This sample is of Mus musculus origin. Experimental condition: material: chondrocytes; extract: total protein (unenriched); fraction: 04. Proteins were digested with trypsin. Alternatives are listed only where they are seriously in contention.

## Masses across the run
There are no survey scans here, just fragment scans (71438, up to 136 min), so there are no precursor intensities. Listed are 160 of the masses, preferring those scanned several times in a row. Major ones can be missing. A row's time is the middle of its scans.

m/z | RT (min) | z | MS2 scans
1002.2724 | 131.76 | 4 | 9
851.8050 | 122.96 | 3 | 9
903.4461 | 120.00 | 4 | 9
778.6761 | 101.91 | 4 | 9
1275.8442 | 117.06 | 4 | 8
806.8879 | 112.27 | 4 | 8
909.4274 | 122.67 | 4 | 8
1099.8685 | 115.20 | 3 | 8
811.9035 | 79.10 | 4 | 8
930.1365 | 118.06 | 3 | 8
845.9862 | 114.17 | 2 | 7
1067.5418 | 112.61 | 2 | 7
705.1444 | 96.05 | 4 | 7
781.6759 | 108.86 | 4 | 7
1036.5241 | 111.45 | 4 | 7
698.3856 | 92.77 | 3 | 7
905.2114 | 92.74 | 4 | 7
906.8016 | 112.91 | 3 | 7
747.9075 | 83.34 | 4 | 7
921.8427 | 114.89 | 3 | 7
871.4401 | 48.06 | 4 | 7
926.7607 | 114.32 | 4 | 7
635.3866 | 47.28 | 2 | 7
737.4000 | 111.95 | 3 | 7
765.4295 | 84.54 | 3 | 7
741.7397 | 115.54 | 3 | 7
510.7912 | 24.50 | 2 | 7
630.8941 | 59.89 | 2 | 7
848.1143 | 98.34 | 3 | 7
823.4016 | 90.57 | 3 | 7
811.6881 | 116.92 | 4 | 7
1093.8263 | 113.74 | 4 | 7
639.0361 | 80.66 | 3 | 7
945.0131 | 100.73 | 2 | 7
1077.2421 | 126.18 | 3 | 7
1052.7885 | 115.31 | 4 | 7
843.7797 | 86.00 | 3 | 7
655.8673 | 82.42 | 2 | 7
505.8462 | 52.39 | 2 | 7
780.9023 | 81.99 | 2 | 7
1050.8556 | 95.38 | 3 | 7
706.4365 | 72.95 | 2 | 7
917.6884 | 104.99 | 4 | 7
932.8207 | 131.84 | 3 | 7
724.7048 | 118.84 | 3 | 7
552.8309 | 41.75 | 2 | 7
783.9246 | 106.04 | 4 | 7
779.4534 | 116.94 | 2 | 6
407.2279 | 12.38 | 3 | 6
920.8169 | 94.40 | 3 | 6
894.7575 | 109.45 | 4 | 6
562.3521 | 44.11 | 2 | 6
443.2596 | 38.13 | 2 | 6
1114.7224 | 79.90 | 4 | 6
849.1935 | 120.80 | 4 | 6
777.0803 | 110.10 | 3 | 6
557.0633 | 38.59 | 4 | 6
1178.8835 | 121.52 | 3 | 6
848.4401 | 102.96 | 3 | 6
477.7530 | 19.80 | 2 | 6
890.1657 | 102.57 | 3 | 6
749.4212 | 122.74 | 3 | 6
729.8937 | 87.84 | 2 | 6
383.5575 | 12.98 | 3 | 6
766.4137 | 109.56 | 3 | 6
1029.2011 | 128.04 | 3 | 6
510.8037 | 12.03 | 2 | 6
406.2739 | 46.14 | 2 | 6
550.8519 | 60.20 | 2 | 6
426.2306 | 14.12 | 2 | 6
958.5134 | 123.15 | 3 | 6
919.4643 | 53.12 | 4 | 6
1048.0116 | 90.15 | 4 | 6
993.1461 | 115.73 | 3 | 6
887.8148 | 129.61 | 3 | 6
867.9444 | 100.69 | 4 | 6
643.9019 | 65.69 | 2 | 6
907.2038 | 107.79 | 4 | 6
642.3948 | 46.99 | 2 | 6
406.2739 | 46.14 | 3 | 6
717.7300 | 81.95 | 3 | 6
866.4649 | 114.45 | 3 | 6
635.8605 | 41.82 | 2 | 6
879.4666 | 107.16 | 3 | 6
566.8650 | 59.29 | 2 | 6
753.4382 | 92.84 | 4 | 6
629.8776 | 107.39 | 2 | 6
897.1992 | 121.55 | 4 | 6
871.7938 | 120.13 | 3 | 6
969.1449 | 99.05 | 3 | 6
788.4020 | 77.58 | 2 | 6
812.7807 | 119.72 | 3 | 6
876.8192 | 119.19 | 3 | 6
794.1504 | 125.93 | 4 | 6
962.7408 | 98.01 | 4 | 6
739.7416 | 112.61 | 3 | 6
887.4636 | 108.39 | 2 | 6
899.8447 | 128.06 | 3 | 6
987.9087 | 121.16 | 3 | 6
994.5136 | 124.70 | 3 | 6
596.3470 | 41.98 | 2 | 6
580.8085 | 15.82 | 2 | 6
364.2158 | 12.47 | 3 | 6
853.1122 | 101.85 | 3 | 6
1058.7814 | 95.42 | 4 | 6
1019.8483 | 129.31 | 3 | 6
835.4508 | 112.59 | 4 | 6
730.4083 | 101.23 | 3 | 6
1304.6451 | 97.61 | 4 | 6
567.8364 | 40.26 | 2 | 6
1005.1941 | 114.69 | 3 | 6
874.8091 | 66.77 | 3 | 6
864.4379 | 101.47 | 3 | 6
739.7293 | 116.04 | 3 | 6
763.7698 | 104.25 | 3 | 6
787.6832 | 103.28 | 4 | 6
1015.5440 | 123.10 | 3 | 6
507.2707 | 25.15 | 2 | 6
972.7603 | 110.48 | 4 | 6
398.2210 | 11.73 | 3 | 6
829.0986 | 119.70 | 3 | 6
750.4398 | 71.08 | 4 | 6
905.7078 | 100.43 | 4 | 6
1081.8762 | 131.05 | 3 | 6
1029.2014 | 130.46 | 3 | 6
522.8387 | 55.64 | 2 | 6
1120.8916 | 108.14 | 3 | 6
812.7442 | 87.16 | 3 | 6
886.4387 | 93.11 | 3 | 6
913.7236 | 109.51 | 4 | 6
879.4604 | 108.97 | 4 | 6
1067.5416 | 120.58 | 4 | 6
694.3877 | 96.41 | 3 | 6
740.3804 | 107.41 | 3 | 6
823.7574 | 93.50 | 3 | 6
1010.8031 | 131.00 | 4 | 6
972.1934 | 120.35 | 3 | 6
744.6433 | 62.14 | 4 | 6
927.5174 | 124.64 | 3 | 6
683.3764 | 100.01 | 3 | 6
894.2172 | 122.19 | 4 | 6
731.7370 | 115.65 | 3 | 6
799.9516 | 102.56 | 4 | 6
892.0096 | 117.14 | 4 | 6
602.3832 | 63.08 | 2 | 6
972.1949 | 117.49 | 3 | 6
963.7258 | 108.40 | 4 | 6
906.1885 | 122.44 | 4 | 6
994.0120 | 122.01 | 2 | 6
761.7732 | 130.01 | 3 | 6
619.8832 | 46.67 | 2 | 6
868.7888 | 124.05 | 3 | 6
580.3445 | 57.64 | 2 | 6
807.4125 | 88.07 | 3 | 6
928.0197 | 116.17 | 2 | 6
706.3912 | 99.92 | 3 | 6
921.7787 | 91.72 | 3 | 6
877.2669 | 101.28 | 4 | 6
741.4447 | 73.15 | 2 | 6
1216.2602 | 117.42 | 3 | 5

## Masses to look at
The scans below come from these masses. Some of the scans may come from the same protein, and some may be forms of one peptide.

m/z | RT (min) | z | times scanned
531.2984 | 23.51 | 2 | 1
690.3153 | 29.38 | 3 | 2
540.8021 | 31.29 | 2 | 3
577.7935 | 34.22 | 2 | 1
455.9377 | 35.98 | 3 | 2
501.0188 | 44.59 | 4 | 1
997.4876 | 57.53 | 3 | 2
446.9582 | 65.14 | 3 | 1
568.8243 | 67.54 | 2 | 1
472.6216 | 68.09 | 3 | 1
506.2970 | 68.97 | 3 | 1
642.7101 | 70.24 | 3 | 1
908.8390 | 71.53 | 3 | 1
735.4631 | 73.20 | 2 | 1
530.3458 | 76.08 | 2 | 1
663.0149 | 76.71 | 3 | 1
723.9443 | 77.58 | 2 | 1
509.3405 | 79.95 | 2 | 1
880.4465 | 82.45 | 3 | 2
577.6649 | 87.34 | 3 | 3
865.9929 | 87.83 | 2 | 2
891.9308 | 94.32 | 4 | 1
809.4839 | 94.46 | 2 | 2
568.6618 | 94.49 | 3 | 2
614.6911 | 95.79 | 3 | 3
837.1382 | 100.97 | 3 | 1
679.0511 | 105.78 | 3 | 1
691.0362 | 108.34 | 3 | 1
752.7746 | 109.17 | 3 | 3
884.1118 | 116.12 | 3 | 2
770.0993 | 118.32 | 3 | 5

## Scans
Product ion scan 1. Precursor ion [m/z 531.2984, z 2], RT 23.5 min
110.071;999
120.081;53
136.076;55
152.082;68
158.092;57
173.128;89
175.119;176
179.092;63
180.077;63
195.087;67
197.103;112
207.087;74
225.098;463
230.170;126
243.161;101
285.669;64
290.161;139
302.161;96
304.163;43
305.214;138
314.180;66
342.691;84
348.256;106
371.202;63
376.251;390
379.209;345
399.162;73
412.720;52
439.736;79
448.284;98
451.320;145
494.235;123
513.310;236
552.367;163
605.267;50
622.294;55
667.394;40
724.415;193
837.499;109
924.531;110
Peak identities: 110.07 (immonium H); 197.10 (a(2)); 207.09 (b(2)-H2O); 225.10 (b(2)); 305.21 (whole tag); 451.32 (y(1)); 552.37 (y(2)); 667.39 (y(3)); 724.42 (y(4)); 837.50 (y(5)); 924.53 (y(6))
Best match: HSIGDTK(+304.21)
How sure: very high, 99%

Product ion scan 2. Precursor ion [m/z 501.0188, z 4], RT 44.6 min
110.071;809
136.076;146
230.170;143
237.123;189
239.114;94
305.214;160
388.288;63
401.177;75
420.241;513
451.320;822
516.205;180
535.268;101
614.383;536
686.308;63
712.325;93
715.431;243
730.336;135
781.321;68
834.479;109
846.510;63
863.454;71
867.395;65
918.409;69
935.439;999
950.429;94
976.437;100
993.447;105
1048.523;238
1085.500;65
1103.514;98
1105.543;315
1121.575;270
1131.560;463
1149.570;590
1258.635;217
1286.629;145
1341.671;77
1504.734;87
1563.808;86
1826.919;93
Peak identities: 110.07 (immonium H); 136.08 (immonium Y); 239.11 (int TH); 305.21 (whole tag); 401.18 (int DRE); 420.24 (b(1)); 451.32 (y(1)); 516.21 (int DRED); 535.27 (b(2)); 614.38 (y(2)); 715.43 (y(3)); 834.48 (y(4)-H2O); 918.41 (b(5)-NH3); 935.44 (b(5)); 1048.52 (b(6)); 1121.58 (a(7)); 1131.56 (b(7)-H2O); 1149.57 (b(7)); 1258.64 (a(8)); 1286.63 (b(8)); 1563.81 (y(10)-H2O)
Best match: (+304.21)-DDREDITHTYK(+304.21)
How sure: very high, 99%

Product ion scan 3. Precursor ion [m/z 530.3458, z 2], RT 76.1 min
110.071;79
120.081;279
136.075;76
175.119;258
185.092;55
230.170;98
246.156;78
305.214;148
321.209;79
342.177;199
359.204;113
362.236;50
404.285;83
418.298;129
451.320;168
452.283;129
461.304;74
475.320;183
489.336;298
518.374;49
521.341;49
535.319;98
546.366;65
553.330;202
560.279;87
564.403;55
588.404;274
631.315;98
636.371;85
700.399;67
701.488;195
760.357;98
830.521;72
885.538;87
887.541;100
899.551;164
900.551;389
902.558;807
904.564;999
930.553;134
Peak identities: 175.12 (y(1)); 305.21 (whole tag); 342.18 (y(3)-NH3); 359.20 (y(3)); 362.24 (b(1)); 475.32 (b(2)); 521.34 (prec-H2O 2+); 588.40 (b(3)); 701.49 (b(4))
Best match: (+304.21)-GLLLPSR
How sure: high, 95%

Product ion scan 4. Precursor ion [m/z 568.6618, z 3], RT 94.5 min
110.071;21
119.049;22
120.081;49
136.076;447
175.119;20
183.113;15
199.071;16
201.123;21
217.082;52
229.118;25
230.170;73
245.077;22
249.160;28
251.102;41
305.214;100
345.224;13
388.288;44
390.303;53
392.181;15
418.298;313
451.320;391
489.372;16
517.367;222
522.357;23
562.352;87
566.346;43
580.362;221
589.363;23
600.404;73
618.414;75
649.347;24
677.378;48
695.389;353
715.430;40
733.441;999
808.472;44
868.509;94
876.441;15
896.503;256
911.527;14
Peak identities: 136.08 (immonium Y); 183.11 (int VT-H2O); 199.07 (int TD-H2O); 201.12 (int VT); 217.08 (int TD); 229.12 (int LD); 245.08 (int DE); 305.21 (whole tag); 390.30 (a(1)); 392.18 (int DYL); 418.30 (b(1)); 451.32 (y(1)); 489.37 (a(2)); 517.37 (b(2)); 562.35 (y(2)-H2O); 580.36 (y(2)); 600.40 (b(3)-H2O); 618.41 (b(3)); 677.38 (y(3)-H2O); 695.39 (y(3)); 715.43 (b(4)-H2O); 733.44 (b(4)); 808.47 (y(4)); 868.51 (a(5)); 896.50 (b(5))
Best match: (+304.21)-LVTDYLDEK(+304.21)
How sure: very high, 99%

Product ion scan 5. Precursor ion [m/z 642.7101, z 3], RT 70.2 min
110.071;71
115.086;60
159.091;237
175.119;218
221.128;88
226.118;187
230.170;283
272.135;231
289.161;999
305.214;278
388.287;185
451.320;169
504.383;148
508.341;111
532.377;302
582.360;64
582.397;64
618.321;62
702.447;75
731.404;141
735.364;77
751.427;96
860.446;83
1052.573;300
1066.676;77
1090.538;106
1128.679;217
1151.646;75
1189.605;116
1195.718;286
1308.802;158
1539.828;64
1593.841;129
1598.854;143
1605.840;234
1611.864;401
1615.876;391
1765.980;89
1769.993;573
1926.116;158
Peak identities: 175.12 (y(1)); 272.14 (y(2)-NH3); 289.16 (y(2)); 305.21 (whole tag); 618.32 (y(5)); 702.45 (b(7)-H2O 2+); 731.40 (y(6)); 860.45 (y(7)); 1066.68 (b(4)); 1090.54 (y(9)); 1189.61 (y(10)); 1195.72 (b(5)); 1308.80 (b(6)); 1926.12 (prec)
Best match: (+304.21)-K(+304.21)VTEELLTDNR
How sure: very high, 99%

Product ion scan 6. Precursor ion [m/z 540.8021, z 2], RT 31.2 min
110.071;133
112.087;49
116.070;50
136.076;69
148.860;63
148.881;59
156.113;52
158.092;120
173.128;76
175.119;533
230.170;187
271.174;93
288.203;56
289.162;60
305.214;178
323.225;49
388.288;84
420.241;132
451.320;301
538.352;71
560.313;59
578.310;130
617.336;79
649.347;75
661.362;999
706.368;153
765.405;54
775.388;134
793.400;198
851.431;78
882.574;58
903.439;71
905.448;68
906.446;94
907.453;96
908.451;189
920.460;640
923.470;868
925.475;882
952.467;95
Peak identities: 112.09 (immonium R-NH3); 158.09 (y(1)-NH3); 175.12 (y(1)); 271.17 (y(2)-NH3); 288.20 (y(2)); 305.21 (whole tag); 420.24 (b(1)); 560.31 (y(6)); 578.31 (b(3)); 649.35 (b(4)); 661.36 (y(7)); 706.37 (b(5)); 765.41 (a(6)); 775.39 (b(6)-H2O); 793.40 (b(6))
Best match: (+304.21)-DTGAGSIR
How sure: very high, 99%

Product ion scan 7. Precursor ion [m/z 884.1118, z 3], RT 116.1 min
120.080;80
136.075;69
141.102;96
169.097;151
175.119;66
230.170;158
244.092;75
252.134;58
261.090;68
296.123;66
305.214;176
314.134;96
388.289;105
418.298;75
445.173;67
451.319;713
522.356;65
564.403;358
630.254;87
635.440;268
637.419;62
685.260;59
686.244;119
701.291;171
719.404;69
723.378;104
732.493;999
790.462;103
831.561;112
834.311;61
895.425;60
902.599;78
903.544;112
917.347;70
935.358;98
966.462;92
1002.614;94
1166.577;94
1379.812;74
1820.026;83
Peak identities: 141.10 (int PA-CO); 169.10 (int PA); 244.09 (b(2)); 261.09 (int ME); 296.12 (int PSE-H2O); 305.21 (whole tag); 314.13 (int PSE); 445.17 (int PSEM); 451.32 (y(1)); 564.40 (y(2)); 630.25 (int PSEMAN); 635.44 (y(3)); 685.26 (b(6)-H2O); 686.24 (b(6)-NH3); 732.49 (y(4)); 834.31 (b(7)); 902.60 (y(6)); 917.35 (b(8)-H2O); 935.36 (b(8))
Best match: QDMEQAMTPSEMANALGLPALK(+304.21)
How sure: high, 90%

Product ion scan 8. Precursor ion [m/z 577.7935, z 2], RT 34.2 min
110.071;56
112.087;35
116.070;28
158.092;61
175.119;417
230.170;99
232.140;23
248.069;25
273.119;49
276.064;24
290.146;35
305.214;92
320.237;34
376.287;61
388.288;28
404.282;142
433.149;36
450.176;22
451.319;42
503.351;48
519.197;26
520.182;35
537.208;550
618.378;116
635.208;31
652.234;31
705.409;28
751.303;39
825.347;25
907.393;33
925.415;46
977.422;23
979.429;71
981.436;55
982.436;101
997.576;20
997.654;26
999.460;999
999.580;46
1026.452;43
Peak identities: 112.09 (immonium R-NH3); 158.09 (y(1)-NH3); 175.12 (y(1)); 248.07 (int SC(+57.02)); 273.12 (y(2)-NH3); 276.06 (int C(+57.02)D); 290.15 (y(2)); 305.21 (whole tag); 376.29 (a(1)); 404.28 (b(1)); 433.15 (y(3)-NH3); 450.18 (y(3)); 503.35 (b(2)); 519.20 (y(4)-H2O); 520.18 (y(4)-NH3); 537.21 (y(4)); 618.38 (b(3)); 635.21 (y(5)-NH3); 652.23 (y(5)); 705.41 (b(4)); 751.30 (y(6))
Best match: (+304.21)-VVDSC(+57.02)DR
How sure: very high, 99%

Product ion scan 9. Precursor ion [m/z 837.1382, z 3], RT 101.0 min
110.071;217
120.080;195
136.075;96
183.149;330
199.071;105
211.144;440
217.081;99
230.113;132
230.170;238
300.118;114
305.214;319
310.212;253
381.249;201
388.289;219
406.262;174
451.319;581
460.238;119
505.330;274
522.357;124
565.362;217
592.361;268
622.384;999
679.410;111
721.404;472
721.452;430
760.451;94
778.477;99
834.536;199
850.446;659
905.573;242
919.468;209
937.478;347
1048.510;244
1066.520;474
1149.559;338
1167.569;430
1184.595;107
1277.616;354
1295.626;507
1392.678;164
Peak identities: 183.15 (int PL-CO); 199.07 (int SE-H2O); 211.14 (int PL); 217.08 (int SE); 230.11 (int TQ); 305.21 (whole tag); 310.21 (int PLV); 381.25 (int PLVA); 406.26 (b(1)); 451.32 (y(1)); 505.33 (b(2)); 565.36 (y(2)); 592.36 (b(3)); 622.38 (y(3)); 721.40 (b(4)); 721.45 (y(4)); 834.54 (y(5)); 850.45 (b(5)); 905.57 (y(6)); 919.47 (b(6)-H2O); 937.48 (b(6)); 1048.51 (b(7)-H2O); 1066.52 (b(7)); 1149.56 (b(8)-H2O); 1167.57 (b(8)); 1277.62 (b(9)-H2O); 1295.63 (b(9)); 1392.68 (b(10))
Best match: (+304.21)-TVSEESETQPLVALVGNK(+304.21)
How sure: very high, 99%

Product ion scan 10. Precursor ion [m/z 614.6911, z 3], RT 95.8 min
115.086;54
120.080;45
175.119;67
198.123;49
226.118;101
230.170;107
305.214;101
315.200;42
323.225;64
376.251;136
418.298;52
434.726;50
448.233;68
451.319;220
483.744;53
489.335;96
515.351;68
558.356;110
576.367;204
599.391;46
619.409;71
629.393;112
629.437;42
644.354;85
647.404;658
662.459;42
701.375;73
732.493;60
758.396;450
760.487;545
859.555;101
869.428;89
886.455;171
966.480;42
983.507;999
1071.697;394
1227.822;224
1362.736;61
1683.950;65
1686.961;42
Peak identities: 175.12 (y(1)); 198.12 (int PQ-CO); 226.12 (int PQ); 305.21 (whole tag); 376.25 (b(1)); 448.23 (y(3)); 483.74 (y(9)-NH3 2+); 489.34 (b(2)); 558.36 (b(3)-H2O); 576.37 (b(3)); 619.41 (a(4)); 629.39 (b(4)-H2O); 644.35 (y(5)); 647.40 (b(4)); 701.38 (y(6)); 732.49 (a(5)); 758.40 (y(7)); 760.49 (b(5)); 859.56 (b(6)); 869.43 (y(8)-NH3); 886.46 (y(8)); 966.48 (y(9)-NH3); 983.51 (y(9))
Best match: (+304.21)-AISALVPQGGPVLC(+57.02)R
How sure: very high, 99%

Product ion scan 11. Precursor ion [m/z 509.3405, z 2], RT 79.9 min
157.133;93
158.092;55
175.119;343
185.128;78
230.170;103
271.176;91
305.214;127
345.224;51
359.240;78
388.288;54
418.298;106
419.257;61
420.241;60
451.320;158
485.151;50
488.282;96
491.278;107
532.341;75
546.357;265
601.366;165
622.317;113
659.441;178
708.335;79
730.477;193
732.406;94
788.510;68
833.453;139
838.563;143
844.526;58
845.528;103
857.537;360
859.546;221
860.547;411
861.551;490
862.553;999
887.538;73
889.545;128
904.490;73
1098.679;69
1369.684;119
Peak identities: 158.09 (y(1)-NH3); 175.12 (y(1)); 271.18 (y(2)-NH3); 305.21 (whole tag); 359.24 (y(3)); 418.30 (b(1)); 546.36 (b(3)); 659.44 (b(4)); 730.48 (b(5))
Best match: (+304.21)-LGALAIR
How sure: low, 55%
Also possible: (+304.21)-LLGAALR (very low, 10%)

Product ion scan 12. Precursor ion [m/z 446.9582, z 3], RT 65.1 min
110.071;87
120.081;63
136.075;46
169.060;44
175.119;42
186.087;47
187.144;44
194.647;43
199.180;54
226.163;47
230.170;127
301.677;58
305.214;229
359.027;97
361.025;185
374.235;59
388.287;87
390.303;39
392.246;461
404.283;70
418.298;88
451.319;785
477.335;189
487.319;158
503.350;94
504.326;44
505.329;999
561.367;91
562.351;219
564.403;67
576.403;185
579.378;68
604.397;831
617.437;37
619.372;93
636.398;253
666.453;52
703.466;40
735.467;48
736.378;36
Peak identities: 186.09 (int GQ); 226.16 (y(1) 2+); 305.21 (whole tag); 392.25 (b(1)); 451.32 (y(1)); 477.34 (a(2)); 487.32 (b(2)-H2O); 505.33 (b(2)); 561.37 (y(2)-H2O); 562.35 (y(2)-NH3); 576.40 (a(3)); 579.38 (y(2)); 604.40 (b(3)); 619.37 (y(3)-NH3); 636.40 (y(3)); 703.47 (b(4)); 735.47 (y(4))
Best match: (+304.21)-SLVVGQK(+304.21)
How sure: very high, 99%

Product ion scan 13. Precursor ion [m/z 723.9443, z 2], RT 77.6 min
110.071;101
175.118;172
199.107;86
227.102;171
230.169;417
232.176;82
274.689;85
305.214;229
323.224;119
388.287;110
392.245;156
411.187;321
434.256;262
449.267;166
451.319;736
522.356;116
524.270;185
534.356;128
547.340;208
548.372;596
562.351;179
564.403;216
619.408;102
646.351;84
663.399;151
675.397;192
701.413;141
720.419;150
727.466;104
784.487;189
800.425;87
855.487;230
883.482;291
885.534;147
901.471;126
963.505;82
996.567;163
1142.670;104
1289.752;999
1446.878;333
Peak identities: 305.21 (whole tag); 392.25 (b(1)); 449.27 (b(2)); 451.32 (y(1)); 534.36 (a(3)); 562.35 (b(3)); 564.40 (y(2)); 663.40 (b(4)); 720.42 (b(5)); 727.47 (y(3)); 784.49 (y(4)); 855.49 (a(6)); 883.48 (b(6)); 885.53 (y(5)); 996.57 (b(7)); 1446.88 (prec)
Best match: (+304.21)-SGLTGYIK(+304.21)
How sure: very high, 99%

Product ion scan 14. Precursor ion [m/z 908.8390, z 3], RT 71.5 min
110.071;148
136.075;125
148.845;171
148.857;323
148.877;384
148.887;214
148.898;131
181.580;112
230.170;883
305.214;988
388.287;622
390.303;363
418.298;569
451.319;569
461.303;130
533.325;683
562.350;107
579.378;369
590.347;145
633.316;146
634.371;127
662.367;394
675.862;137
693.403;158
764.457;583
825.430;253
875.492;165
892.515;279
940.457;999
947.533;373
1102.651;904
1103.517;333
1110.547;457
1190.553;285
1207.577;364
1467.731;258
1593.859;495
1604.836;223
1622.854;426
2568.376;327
Peak identities: none made
Best match: unidentified

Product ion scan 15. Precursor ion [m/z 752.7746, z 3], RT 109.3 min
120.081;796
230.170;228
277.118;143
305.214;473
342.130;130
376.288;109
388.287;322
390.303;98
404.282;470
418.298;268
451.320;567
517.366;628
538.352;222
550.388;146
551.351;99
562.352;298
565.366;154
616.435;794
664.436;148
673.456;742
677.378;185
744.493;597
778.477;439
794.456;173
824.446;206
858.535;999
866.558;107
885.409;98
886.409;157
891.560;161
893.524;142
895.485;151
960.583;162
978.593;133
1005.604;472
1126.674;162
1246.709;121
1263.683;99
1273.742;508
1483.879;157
Peak identities: 120.08 (immonium F); 305.21 (whole tag); 390.30 (a(1)); 418.30 (b(1)); 451.32 (y(1)); 550.39 (y(2)); 565.37 (b(2)); 664.44 (b(3)); 778.48 (b(5)); 794.46 (y(4)); 891.56 (b(6)); 893.52 (y(5)); 960.58 (b(7)-H2O); 978.59 (b(7)); 1246.71 (b(10)-H2O)
Best match: (+304.21)-IFVGGLSANTVVEDVK(+304.21)
How sure: very high, 99%

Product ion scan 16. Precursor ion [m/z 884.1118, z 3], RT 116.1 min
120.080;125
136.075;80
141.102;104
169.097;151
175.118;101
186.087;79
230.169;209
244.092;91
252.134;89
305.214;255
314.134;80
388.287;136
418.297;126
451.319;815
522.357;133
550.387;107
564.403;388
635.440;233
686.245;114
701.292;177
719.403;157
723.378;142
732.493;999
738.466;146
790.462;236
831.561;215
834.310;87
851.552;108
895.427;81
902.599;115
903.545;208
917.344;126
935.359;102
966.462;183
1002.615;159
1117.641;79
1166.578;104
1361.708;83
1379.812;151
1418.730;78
The same precursor as scan 7 and at about the same time. Recurring here: that scan's b(2), b(7), b(8), y(1), y(2), y(3), y(4) and y(6).
Peak identities: 141.10 (int PA-CO); 169.10 (int PA); 186.09 (int AN); 244.09 (b(2)); 305.21 (whole tag); 314.13 (int PSE); 451.32 (y(1)); 564.40 (y(2)); 635.44 (y(3)); 686.25 (b(6)-NH3); 732.49 (y(4)); 834.31 (b(7)); 902.60 (y(6)); 917.34 (b(8)-H2O); 935.36 (b(8))
Best match: QDMEQAMTPSEMANALGLPALK(+304.21)
How sure: high, 90%

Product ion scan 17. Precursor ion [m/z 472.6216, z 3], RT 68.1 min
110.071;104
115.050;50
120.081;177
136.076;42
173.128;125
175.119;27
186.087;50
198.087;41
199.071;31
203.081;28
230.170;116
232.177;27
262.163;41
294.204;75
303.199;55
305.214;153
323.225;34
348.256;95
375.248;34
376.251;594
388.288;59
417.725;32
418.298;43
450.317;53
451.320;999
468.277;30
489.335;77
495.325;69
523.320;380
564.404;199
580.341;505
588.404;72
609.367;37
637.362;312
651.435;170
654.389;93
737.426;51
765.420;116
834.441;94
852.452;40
Peak identities: 115.05 (int GG); 120.08 (immonium F); 186.09 (int GQ); 305.21 (whole tag); 348.26 (a(1)); 376.25 (b(1)); 451.32 (y(1)); 495.33 (a(2)); 523.32 (b(2)); 564.40 (y(2)); 580.34 (b(3)); 609.37 (a(4)); 637.36 (b(4)); 651.44 (y(3)); 737.43 (a(5)); 765.42 (b(5)); 834.44 (b(6)-H2O); 852.45 (b(6))
Best match: (+304.21)-AFGGQSLK(+304.21)
How sure: very high, 99%

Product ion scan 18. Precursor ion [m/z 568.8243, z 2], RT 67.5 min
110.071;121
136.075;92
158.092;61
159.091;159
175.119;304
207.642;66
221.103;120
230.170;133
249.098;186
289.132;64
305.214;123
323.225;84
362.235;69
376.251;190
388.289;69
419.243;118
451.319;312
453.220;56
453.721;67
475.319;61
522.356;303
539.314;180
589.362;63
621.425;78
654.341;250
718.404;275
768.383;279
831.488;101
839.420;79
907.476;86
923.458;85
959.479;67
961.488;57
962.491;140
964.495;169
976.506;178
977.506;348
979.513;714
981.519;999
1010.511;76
Peak identities: 158.09 (y(1)-NH3); 175.12 (y(1)); 289.13 (y(2)-NH3); 305.21 (whole tag); 362.24 (b(1)); 419.24 (y(3)); 475.32 (b(2)); 589.36 (b(4)); 718.40 (b(5)); 831.49 (b(6))
Best match: (+304.21)-GLGGELMR
How sure: very high, 99%

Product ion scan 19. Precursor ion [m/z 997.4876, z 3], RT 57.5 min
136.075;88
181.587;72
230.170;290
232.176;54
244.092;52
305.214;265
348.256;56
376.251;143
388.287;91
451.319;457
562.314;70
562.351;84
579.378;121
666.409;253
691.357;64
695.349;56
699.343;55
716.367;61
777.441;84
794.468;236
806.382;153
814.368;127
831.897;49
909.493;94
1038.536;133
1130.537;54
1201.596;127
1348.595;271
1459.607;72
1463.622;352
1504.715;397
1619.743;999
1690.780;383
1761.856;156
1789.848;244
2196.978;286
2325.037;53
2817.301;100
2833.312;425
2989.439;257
Peak identities: 136.08 (immonium Y); 244.09 (int DQ); 305.21 (whole tag); 348.26 (a(1)); 376.25 (b(1)); 451.32 (y(1)); 562.31 (b(3)); 562.35 (y(2)-NH3); 579.38 (y(2)); 666.41 (y(3)); 691.36 (b(4)); 695.35 (b(10) 2+); 777.44 (y(4)-NH3); 794.47 (y(4)); 806.38 (b(5)); 909.49 (y(5)); 1038.54 (y(6)); 1130.54 (b(8)-NH3); 1201.60 (y(7)); 1504.72 (b(11)); 1619.74 (b(12)); 1690.78 (b(13)); 1761.86 (a(14)); 1789.85 (b(14)); 2196.98 (b(17)); 2325.04 (b(18))
Best match: (+304.21)-AGEEDRGQLEDDAVYEDQSQK(+304.21)
How sure: very high, 99%

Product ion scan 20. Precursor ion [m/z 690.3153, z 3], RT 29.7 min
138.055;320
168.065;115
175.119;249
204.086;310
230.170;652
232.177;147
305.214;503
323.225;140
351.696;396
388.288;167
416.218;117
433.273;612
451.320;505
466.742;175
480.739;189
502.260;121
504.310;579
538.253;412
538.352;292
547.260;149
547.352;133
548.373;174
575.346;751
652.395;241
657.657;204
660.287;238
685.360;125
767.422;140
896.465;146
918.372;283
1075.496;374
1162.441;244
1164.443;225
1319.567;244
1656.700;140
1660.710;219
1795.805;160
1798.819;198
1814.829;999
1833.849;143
Peak identities: none made
Best match: no reliable match

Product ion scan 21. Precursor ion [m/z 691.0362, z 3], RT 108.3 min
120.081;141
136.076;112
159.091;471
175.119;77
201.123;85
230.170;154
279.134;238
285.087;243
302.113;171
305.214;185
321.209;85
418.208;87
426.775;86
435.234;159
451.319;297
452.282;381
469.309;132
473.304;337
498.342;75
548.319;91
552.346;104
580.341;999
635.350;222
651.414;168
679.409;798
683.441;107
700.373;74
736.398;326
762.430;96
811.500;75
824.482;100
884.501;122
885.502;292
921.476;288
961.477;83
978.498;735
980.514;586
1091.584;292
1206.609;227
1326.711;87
Peak identities: 120.08 (immonium F); 136.08 (immonium Y); 159.09 (immonium W); 201.12 (int SI); 279.13 (y(2)); 302.11 (int WD); 305.21 (whole tag); 418.21 (y(3)-NH3); 435.23 (y(3)); 452.28 (b(1)); 548.32 (y(4)); 552.35 (a(2)); 580.34 (b(2)); 635.35 (y(5)); 651.41 (a(3)); 679.41 (b(3)); 736.40 (y(6)); 921.48 (y(8)); 961.48 (y(9)-NH3); 978.50 (y(9)); 980.51 (b(5)); 1091.58 (y(10)); 1206.61 (y(11))
Best match: (+304.21)-FQVWDLGGQTSIRPY
How sure: very high, 99%

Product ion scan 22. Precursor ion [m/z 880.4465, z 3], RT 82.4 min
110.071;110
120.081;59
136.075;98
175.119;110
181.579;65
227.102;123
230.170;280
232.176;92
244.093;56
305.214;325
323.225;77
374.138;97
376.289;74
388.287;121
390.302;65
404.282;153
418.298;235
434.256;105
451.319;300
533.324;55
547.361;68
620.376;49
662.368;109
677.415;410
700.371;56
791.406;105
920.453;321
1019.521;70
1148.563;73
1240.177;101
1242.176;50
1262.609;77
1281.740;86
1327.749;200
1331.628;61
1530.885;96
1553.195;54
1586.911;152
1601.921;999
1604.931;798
Peak identities: 305.21 (whole tag); 374.14 (int PEM(+15.99)); 434.26 (b(1)); 451.32 (y(1)); 533.32 (b(2)); 662.37 (b(3)); 677.42 (y(3)); 791.41 (b(4)); 920.45 (b(5)); 1019.52 (b(6)); 1148.56 (b(7)); 1262.61 (b(8))
Best match: (+304.21)-EVEEEVENPEM(+15.99)VDLPEK(+304.21)
How sure: very high, 99%

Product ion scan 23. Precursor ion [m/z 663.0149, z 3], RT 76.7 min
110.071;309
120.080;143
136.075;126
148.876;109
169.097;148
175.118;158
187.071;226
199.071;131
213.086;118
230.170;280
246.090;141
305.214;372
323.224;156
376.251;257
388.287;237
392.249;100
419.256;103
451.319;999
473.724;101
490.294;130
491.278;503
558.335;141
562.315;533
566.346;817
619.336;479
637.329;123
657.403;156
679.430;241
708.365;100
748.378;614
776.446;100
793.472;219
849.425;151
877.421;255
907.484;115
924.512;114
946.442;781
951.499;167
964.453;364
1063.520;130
Peak identities: 187.07 (int N(+0.98)A); 246.09 (int MN); 305.21 (whole tag); 376.25 (b(1)); 451.32 (y(1)); 491.28 (b(2)); 562.32 (b(3)); 566.35 (y(2)); 619.34 (b(4)); 679.43 (y(3)); 748.38 (b(5)); 776.45 (y(4)-NH3); 793.47 (y(4)); 849.43 (a(6)); 877.42 (b(6)); 907.48 (y(5)-NH3); 924.51 (y(5)); 946.44 (b(7)-H2O); 964.45 (b(7)); 1063.52 (b(8))
Best match: (+304.21)-AN(+0.98)AGEESVMNLDK(+304.21)
How sure: very high, 98%

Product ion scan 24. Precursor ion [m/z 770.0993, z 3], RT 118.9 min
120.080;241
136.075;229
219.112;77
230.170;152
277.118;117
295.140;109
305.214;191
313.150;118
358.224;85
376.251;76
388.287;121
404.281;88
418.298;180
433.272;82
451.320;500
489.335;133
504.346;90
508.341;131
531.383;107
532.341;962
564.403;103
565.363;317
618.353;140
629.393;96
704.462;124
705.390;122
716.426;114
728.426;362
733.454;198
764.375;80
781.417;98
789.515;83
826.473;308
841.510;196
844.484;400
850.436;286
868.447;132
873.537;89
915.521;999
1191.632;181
Peak identities: 120.08 (immonium F); 136.08 (immonium Y); 219.11 (int AF); 277.12 (int FE); 295.14 (int PSQ-H2O); 305.21 (whole tag); 313.15 (int PSQ); 451.32 (y(1)); 504.35 (a(3)); 532.34 (b(3)); 565.36 (y(2)); 629.39 (b(4)); 716.43 (b(5)); 728.43 (y(3)); 826.47 (b(6)-H2O); 841.51 (y(4)); 844.48 (b(6)); 915.52 (b(7)); 1191.63 (b(9))
Best match: (+304.21)-GGLPSQAFEYILYNK(+304.21)
How sure: very high, 99%

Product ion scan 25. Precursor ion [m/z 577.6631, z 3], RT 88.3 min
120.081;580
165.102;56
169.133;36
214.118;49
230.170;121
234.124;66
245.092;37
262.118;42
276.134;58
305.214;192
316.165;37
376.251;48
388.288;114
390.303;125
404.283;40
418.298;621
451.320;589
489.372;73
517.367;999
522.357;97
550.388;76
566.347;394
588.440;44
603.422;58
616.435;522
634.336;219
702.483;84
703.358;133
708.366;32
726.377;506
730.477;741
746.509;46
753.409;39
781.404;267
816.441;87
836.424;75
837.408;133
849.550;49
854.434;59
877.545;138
Peak identities: 120.08 (immonium F); 214.12 (int VN); 234.12 (int NF-CO); 262.12 (int NF); 276.13 (int FQ); 305.21 (whole tag); 390.30 (a(1)); 418.30 (b(1)); 451.32 (y(1)); 489.37 (a(2)); 517.37 (b(2)); 566.35 (y(2)); 588.44 (a(3)); 616.44 (b(3)); 702.48 (a(4)); 708.37 (y(3)-H2O); 726.38 (y(3)); 730.48 (b(4)); 836.42 (y(4)-H2O); 837.41 (y(4)-NH3); 849.55 (a(5)); 854.43 (y(4)); 877.55 (b(5))
Best match: (+304.21)-LVVNFQC(+57.02)DK(+304.21)
How sure: very high, 99%

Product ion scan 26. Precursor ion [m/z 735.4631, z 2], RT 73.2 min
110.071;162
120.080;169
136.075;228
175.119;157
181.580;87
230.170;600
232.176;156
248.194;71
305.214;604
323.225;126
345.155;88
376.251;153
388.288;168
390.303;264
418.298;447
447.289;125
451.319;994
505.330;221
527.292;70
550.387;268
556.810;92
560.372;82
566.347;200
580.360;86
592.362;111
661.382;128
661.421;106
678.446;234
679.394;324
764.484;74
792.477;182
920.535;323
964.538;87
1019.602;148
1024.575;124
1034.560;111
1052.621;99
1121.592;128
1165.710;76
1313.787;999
Peak identities: 305.21 (whole tag); 390.30 (a(1)); 418.30 (b(1)); 451.32 (y(1)); 505.33 (b(2)); 550.39 (y(2)); 592.36 (b(3)); 661.38 (b(4)-H2O); 661.42 (y(3)-NH3); 678.45 (y(3)); 679.39 (b(4)); 764.48 (a(5)); 792.48 (b(5)); 920.54 (b(6)); 1019.60 (b(7)); 1052.62 (y(7))
Best match: (+304.21)-LSSSIQVK(+304.21)
How sure: very high, 99%

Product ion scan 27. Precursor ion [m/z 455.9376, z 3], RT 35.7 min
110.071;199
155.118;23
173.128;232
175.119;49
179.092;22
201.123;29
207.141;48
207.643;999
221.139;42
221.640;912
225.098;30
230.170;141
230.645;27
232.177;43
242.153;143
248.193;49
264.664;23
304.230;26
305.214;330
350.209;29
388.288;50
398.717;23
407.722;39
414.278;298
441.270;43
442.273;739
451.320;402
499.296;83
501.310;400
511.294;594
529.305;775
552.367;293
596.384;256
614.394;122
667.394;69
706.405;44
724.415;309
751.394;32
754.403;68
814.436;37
Relative to scan 1, the neutral mass is about 304.21 Da heavier. Shared peaks include that scan's y(1), y(2), y(3) and y(4). Shifted by that mass: scan 1's b(2) to 529.31.
Peak identities: 110.07 (immonium H); 173.13 (int SI-CO); 201.12 (int SI); 221.64 (b(1) 2+); 305.21 (whole tag); 350.21 (b(4) 2+); 398.72 (b(5)-H2O 2+); 407.72 (b(5) 2+); 414.28 (a(1)); 442.27 (b(1)); 451.32 (y(1)); 501.31 (a(2)); 511.29 (b(2)-H2O); 529.31 (b(2)); 552.37 (y(2)); 614.39 (a(3)); 667.39 (y(3)); 706.41 (y(4)-H2O); 724.42 (y(4)); 814.44 (b(5))
Best match: (+304.21)-HSIGDTK(+304.21)
How sure: very high, 99%

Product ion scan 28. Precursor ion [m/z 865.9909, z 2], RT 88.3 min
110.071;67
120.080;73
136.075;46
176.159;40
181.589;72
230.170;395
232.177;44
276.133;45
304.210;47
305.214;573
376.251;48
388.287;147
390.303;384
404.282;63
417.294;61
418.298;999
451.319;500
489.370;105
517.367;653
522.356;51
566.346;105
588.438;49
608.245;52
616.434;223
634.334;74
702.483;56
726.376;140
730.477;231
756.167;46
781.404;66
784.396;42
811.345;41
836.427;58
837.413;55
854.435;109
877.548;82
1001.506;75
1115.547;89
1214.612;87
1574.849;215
The same neutral mass as scan 25, at another charge and at about the same time. Recurring here: scan 25's b(2), b(3), b(4), b(5), y(1), y(2), y(3) and y(4).
Peak identities: 120.08 (immonium F); 276.13 (int FQ); 305.21 (whole tag); 390.30 (a(1)); 418.30 (b(1)); 451.32 (y(1)); 489.37 (a(2)); 517.37 (b(2)); 566.35 (y(2)); 588.44 (a(3)); 616.43 (b(3)); 702.48 (a(4)); 726.38 (y(3)); 730.48 (b(4)); 836.43 (y(4)-H2O); 837.41 (y(4)-NH3); 854.44 (y(4)); 877.55 (b(5)); 1001.51 (y(5)); 1115.55 (y(6)); 1214.61 (y(7))
Best match: (+304.21)-LVVNFQC(+57.02)DK(+304.21)
How sure: very high, 99%

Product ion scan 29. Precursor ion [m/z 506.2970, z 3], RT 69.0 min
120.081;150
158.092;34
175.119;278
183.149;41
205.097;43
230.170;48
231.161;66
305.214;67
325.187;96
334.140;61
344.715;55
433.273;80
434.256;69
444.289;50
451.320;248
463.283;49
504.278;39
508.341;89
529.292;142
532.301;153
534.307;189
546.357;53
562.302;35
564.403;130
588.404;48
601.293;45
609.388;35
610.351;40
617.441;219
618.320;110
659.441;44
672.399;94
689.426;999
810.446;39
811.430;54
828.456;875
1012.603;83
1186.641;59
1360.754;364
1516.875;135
Peak identities: 158.09 (y(1)-NH3); 175.12 (y(1)); 231.16 (b(1) 2+); 305.21 (whole tag); 325.19 (int PIN); 504.28 (y(4)); 601.29 (y(5)-NH3); 618.32 (y(5)); 672.40 (b(3)-NH3); 689.43 (b(3)); 810.45 (y(7)-H2O); 811.43 (y(7)-NH3); 828.46 (y(7)); 1516.88 (prec)
Best match: (+304.21)-RLDPINLTDR
How sure: very high, 99%

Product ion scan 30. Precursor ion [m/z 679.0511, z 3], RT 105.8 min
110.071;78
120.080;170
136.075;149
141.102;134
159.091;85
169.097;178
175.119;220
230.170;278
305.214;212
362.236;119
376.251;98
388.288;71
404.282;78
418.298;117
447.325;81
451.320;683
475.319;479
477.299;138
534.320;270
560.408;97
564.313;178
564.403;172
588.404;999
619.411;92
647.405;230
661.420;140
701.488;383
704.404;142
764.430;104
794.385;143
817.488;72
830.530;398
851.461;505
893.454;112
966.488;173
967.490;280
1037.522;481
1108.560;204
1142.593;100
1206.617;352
Peak identities: 136.08 (immonium Y); 141.10 (int PA-CO); 169.10 (int PA); 175.12 (y(1)); 305.21 (whole tag); 362.24 (b(1)); 447.33 (a(2)); 475.32 (b(2)); 560.41 (a(3)); 588.40 (b(3)); 701.49 (b(4)); 764.43 (y(6)); 830.53 (b(5)); 851.46 (y(7)); 966.49 (y(8)); 1037.52 (y(9)); 1108.56 (y(10))
Best match: (+304.21)-GLLIEPAAN(+0.98)SYLLAER
How sure: very high, 99%

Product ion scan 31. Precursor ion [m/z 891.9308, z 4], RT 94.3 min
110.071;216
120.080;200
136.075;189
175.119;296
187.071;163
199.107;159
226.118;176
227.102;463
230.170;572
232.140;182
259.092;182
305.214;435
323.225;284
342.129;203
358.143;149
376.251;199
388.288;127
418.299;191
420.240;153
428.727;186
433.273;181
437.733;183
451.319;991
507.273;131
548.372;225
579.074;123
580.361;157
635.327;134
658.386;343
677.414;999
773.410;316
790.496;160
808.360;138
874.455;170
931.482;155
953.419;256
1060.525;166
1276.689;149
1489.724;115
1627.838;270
Peak identities: 226.12 (int PGA); 305.21 (whole tag); 358.14 (int PEM); 376.25 (b(1)); 433.27 (b(2)); 451.32 (y(1)); 580.36 (y(2)); 658.39 (b(5)); 677.41 (y(3)); 773.41 (b(6)); 790.50 (y(4)); 874.46 (b(7)); 931.48 (b(8)); 1060.53 (b(9))
Best match: (+304.21)-AGPGADTGEEGEVEEEVENPEMVDLPEK(+304.21)
How sure: high, 90%

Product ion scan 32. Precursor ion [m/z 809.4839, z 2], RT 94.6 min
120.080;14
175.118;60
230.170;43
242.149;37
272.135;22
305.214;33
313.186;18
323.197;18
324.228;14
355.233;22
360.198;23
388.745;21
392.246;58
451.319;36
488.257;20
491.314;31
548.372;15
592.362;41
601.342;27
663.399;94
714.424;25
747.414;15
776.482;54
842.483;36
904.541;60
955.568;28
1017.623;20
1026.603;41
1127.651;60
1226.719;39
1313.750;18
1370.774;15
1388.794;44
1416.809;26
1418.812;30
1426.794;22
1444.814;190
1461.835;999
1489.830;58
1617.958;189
Peak identities: 175.12 (y(1)); 272.14 (y(2)-NH3); 305.21 (whole tag); 313.19 (int ALQ); 355.23 (int LQL); 360.20 (y(3)); 392.25 (b(1)); 488.26 (y(4)); 491.31 (b(2)); 592.36 (b(3)); 601.34 (y(5)); 663.40 (b(4)); 714.42 (y(6)); 776.48 (b(5)); 842.48 (y(7)); 904.54 (b(6)); 955.57 (y(8)); 1017.62 (b(7)); 1026.60 (y(9)); 1127.65 (y(10)); 1226.72 (y(11)); 1617.96 (prec)
Best match: (+304.21)-SVTALQLLQANR
How sure: very high, 99%

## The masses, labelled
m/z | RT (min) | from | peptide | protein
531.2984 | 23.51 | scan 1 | HSIGDTK(+304.21) | Gls
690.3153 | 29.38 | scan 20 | unassigned | -
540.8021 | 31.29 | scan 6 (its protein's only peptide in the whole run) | (+304.21)-DTGAGSIR | Atp5if1 (rests on one peptide)
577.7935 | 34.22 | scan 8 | (+304.21)-VVDSC(+57.02)DR | Arl1
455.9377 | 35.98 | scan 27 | (+304.21)-HSIGDTK(+304.21) | Gls
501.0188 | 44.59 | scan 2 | (+304.21)-DDREDITHTYK(+304.21) | Tgm2
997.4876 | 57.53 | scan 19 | (+304.21)-AGEEDRGQLEDDAVYEDQSQK(+304.21) | Lmo7
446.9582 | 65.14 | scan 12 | (+304.21)-SLVVGQK(+304.21) | Tgm2
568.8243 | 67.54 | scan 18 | (+304.21)-GLGGELMR | Tbcd
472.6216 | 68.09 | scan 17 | (+304.21)-AFGGQSLK(+304.21) | Sdha
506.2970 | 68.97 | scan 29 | (+304.21)-RLDPINLTDR | RtcA
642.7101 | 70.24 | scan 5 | (+304.21)-K(+304.21)VTEELLTDNR | Srp68
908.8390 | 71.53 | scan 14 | unassigned | -
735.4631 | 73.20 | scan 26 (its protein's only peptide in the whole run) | (+304.21)-LSSSIQVK(+304.21) | Eaf1 (rests on one peptide)
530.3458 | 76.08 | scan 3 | (+304.21)-GLLLPSR | Tbcd (or a close relative)
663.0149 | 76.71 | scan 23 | (+304.21)-AN(+0.98)AGEESVMNLDK(+304.21) | Sdha
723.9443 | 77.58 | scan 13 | (+304.21)-SGLTGYIK(+304.21) | Srp68
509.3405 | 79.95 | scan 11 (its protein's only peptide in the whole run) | (+304.21)-LGALAIR (uncertain) | Prorsd1, if the peptide is right (rests on one peptide)
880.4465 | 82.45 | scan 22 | (+304.21)-EVEEEVENPEM(+15.99)VDLPEK(+304.21) | Mta1
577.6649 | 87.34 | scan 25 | (+304.21)-LVVNFQC(+57.02)DK(+304.21) | Tgm2
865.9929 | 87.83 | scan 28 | (+304.21)-LVVNFQC(+57.02)DK(+304.21) | Tgm2
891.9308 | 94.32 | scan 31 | (+304.21)-AGPGADTGEEGEVEEEVENPEMVDLPEK(+304.21) | Mta1
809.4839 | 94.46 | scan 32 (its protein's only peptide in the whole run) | (+304.21)-SVTALQLLQANR | Vat1 (rests on one peptide)
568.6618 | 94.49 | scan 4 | (+304.21)-LVTDYLDEK(+304.21) | Tbcd
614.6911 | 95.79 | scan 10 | (+304.21)-AISALVPQGGPVLC(+57.02)R | Mta1
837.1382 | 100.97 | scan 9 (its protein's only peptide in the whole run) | (+304.21)-TVSEESETQPLVALVGNK(+304.21) | Rab28 (rests on one peptide)
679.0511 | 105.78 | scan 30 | (+304.21)-GLLIEPAAN(+0.98)SYLLAER | Tgm2
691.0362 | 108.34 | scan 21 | (+304.21)-FQVWDLGGQTSIRPY | Arl1
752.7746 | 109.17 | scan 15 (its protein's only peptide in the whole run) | (+304.21)-IFVGGLSANTVVEDVK(+304.21) | Msi2 (rests on one peptide)
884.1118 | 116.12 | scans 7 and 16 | QDMEQAMTPSEMANALGLPALK(+304.21) | Arl1
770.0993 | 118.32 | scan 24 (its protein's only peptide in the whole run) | (+304.21)-GGLPSQAFEYILYNK(+304.21) | Ctsh (rests on one peptide)

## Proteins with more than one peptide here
- Scans 2, 12, 25, 28 and 30: 4 peptides of Protein-glutamine gamma-glutamyltransferase 2 (Tgm2, P21981). These scans cover residues 419-425, 434-444, 564-579 and 663-671 of its 686 residues.
- Scans 3, 4 and 18: 3 peptides of Tubulin-specific chaperone D (Tbcd, Q8BYA0). These scans cover residues 432-438, 644-652 and 672-679 of its 1196 residues. 1 of the peptides could also come from a close relative.
- Scans 5 and 13: 2 peptides of Signal recognition particle subunit SRP68 (Srp68, Q8BMA6). These scans cover residues 111-121 and 611-618 of its 625 residues.
- Scans 7, 8, 16 and 21: 3 peptides of ADP-ribosylation factor-like protein 1 (Arl1, P61211). These scans cover residues 63-77, 91-97 and 128-149 of its 181 residues.
- Scans 10, 22 and 31: 3 peptides of Metastasis-associated protein MTA1 (Mta1, Q8K4B0). These scans cover residues 71-98 and 268-282 of its 715 residues.
- Scans 17 and 23: 2 peptides of Succinate dehydrogenase [ubiquinone] flavoprotein subunit, mitochondrial (Sdha, Q8K2B3). These scans cover residues 172-179 and 486-498 of its 664 residues.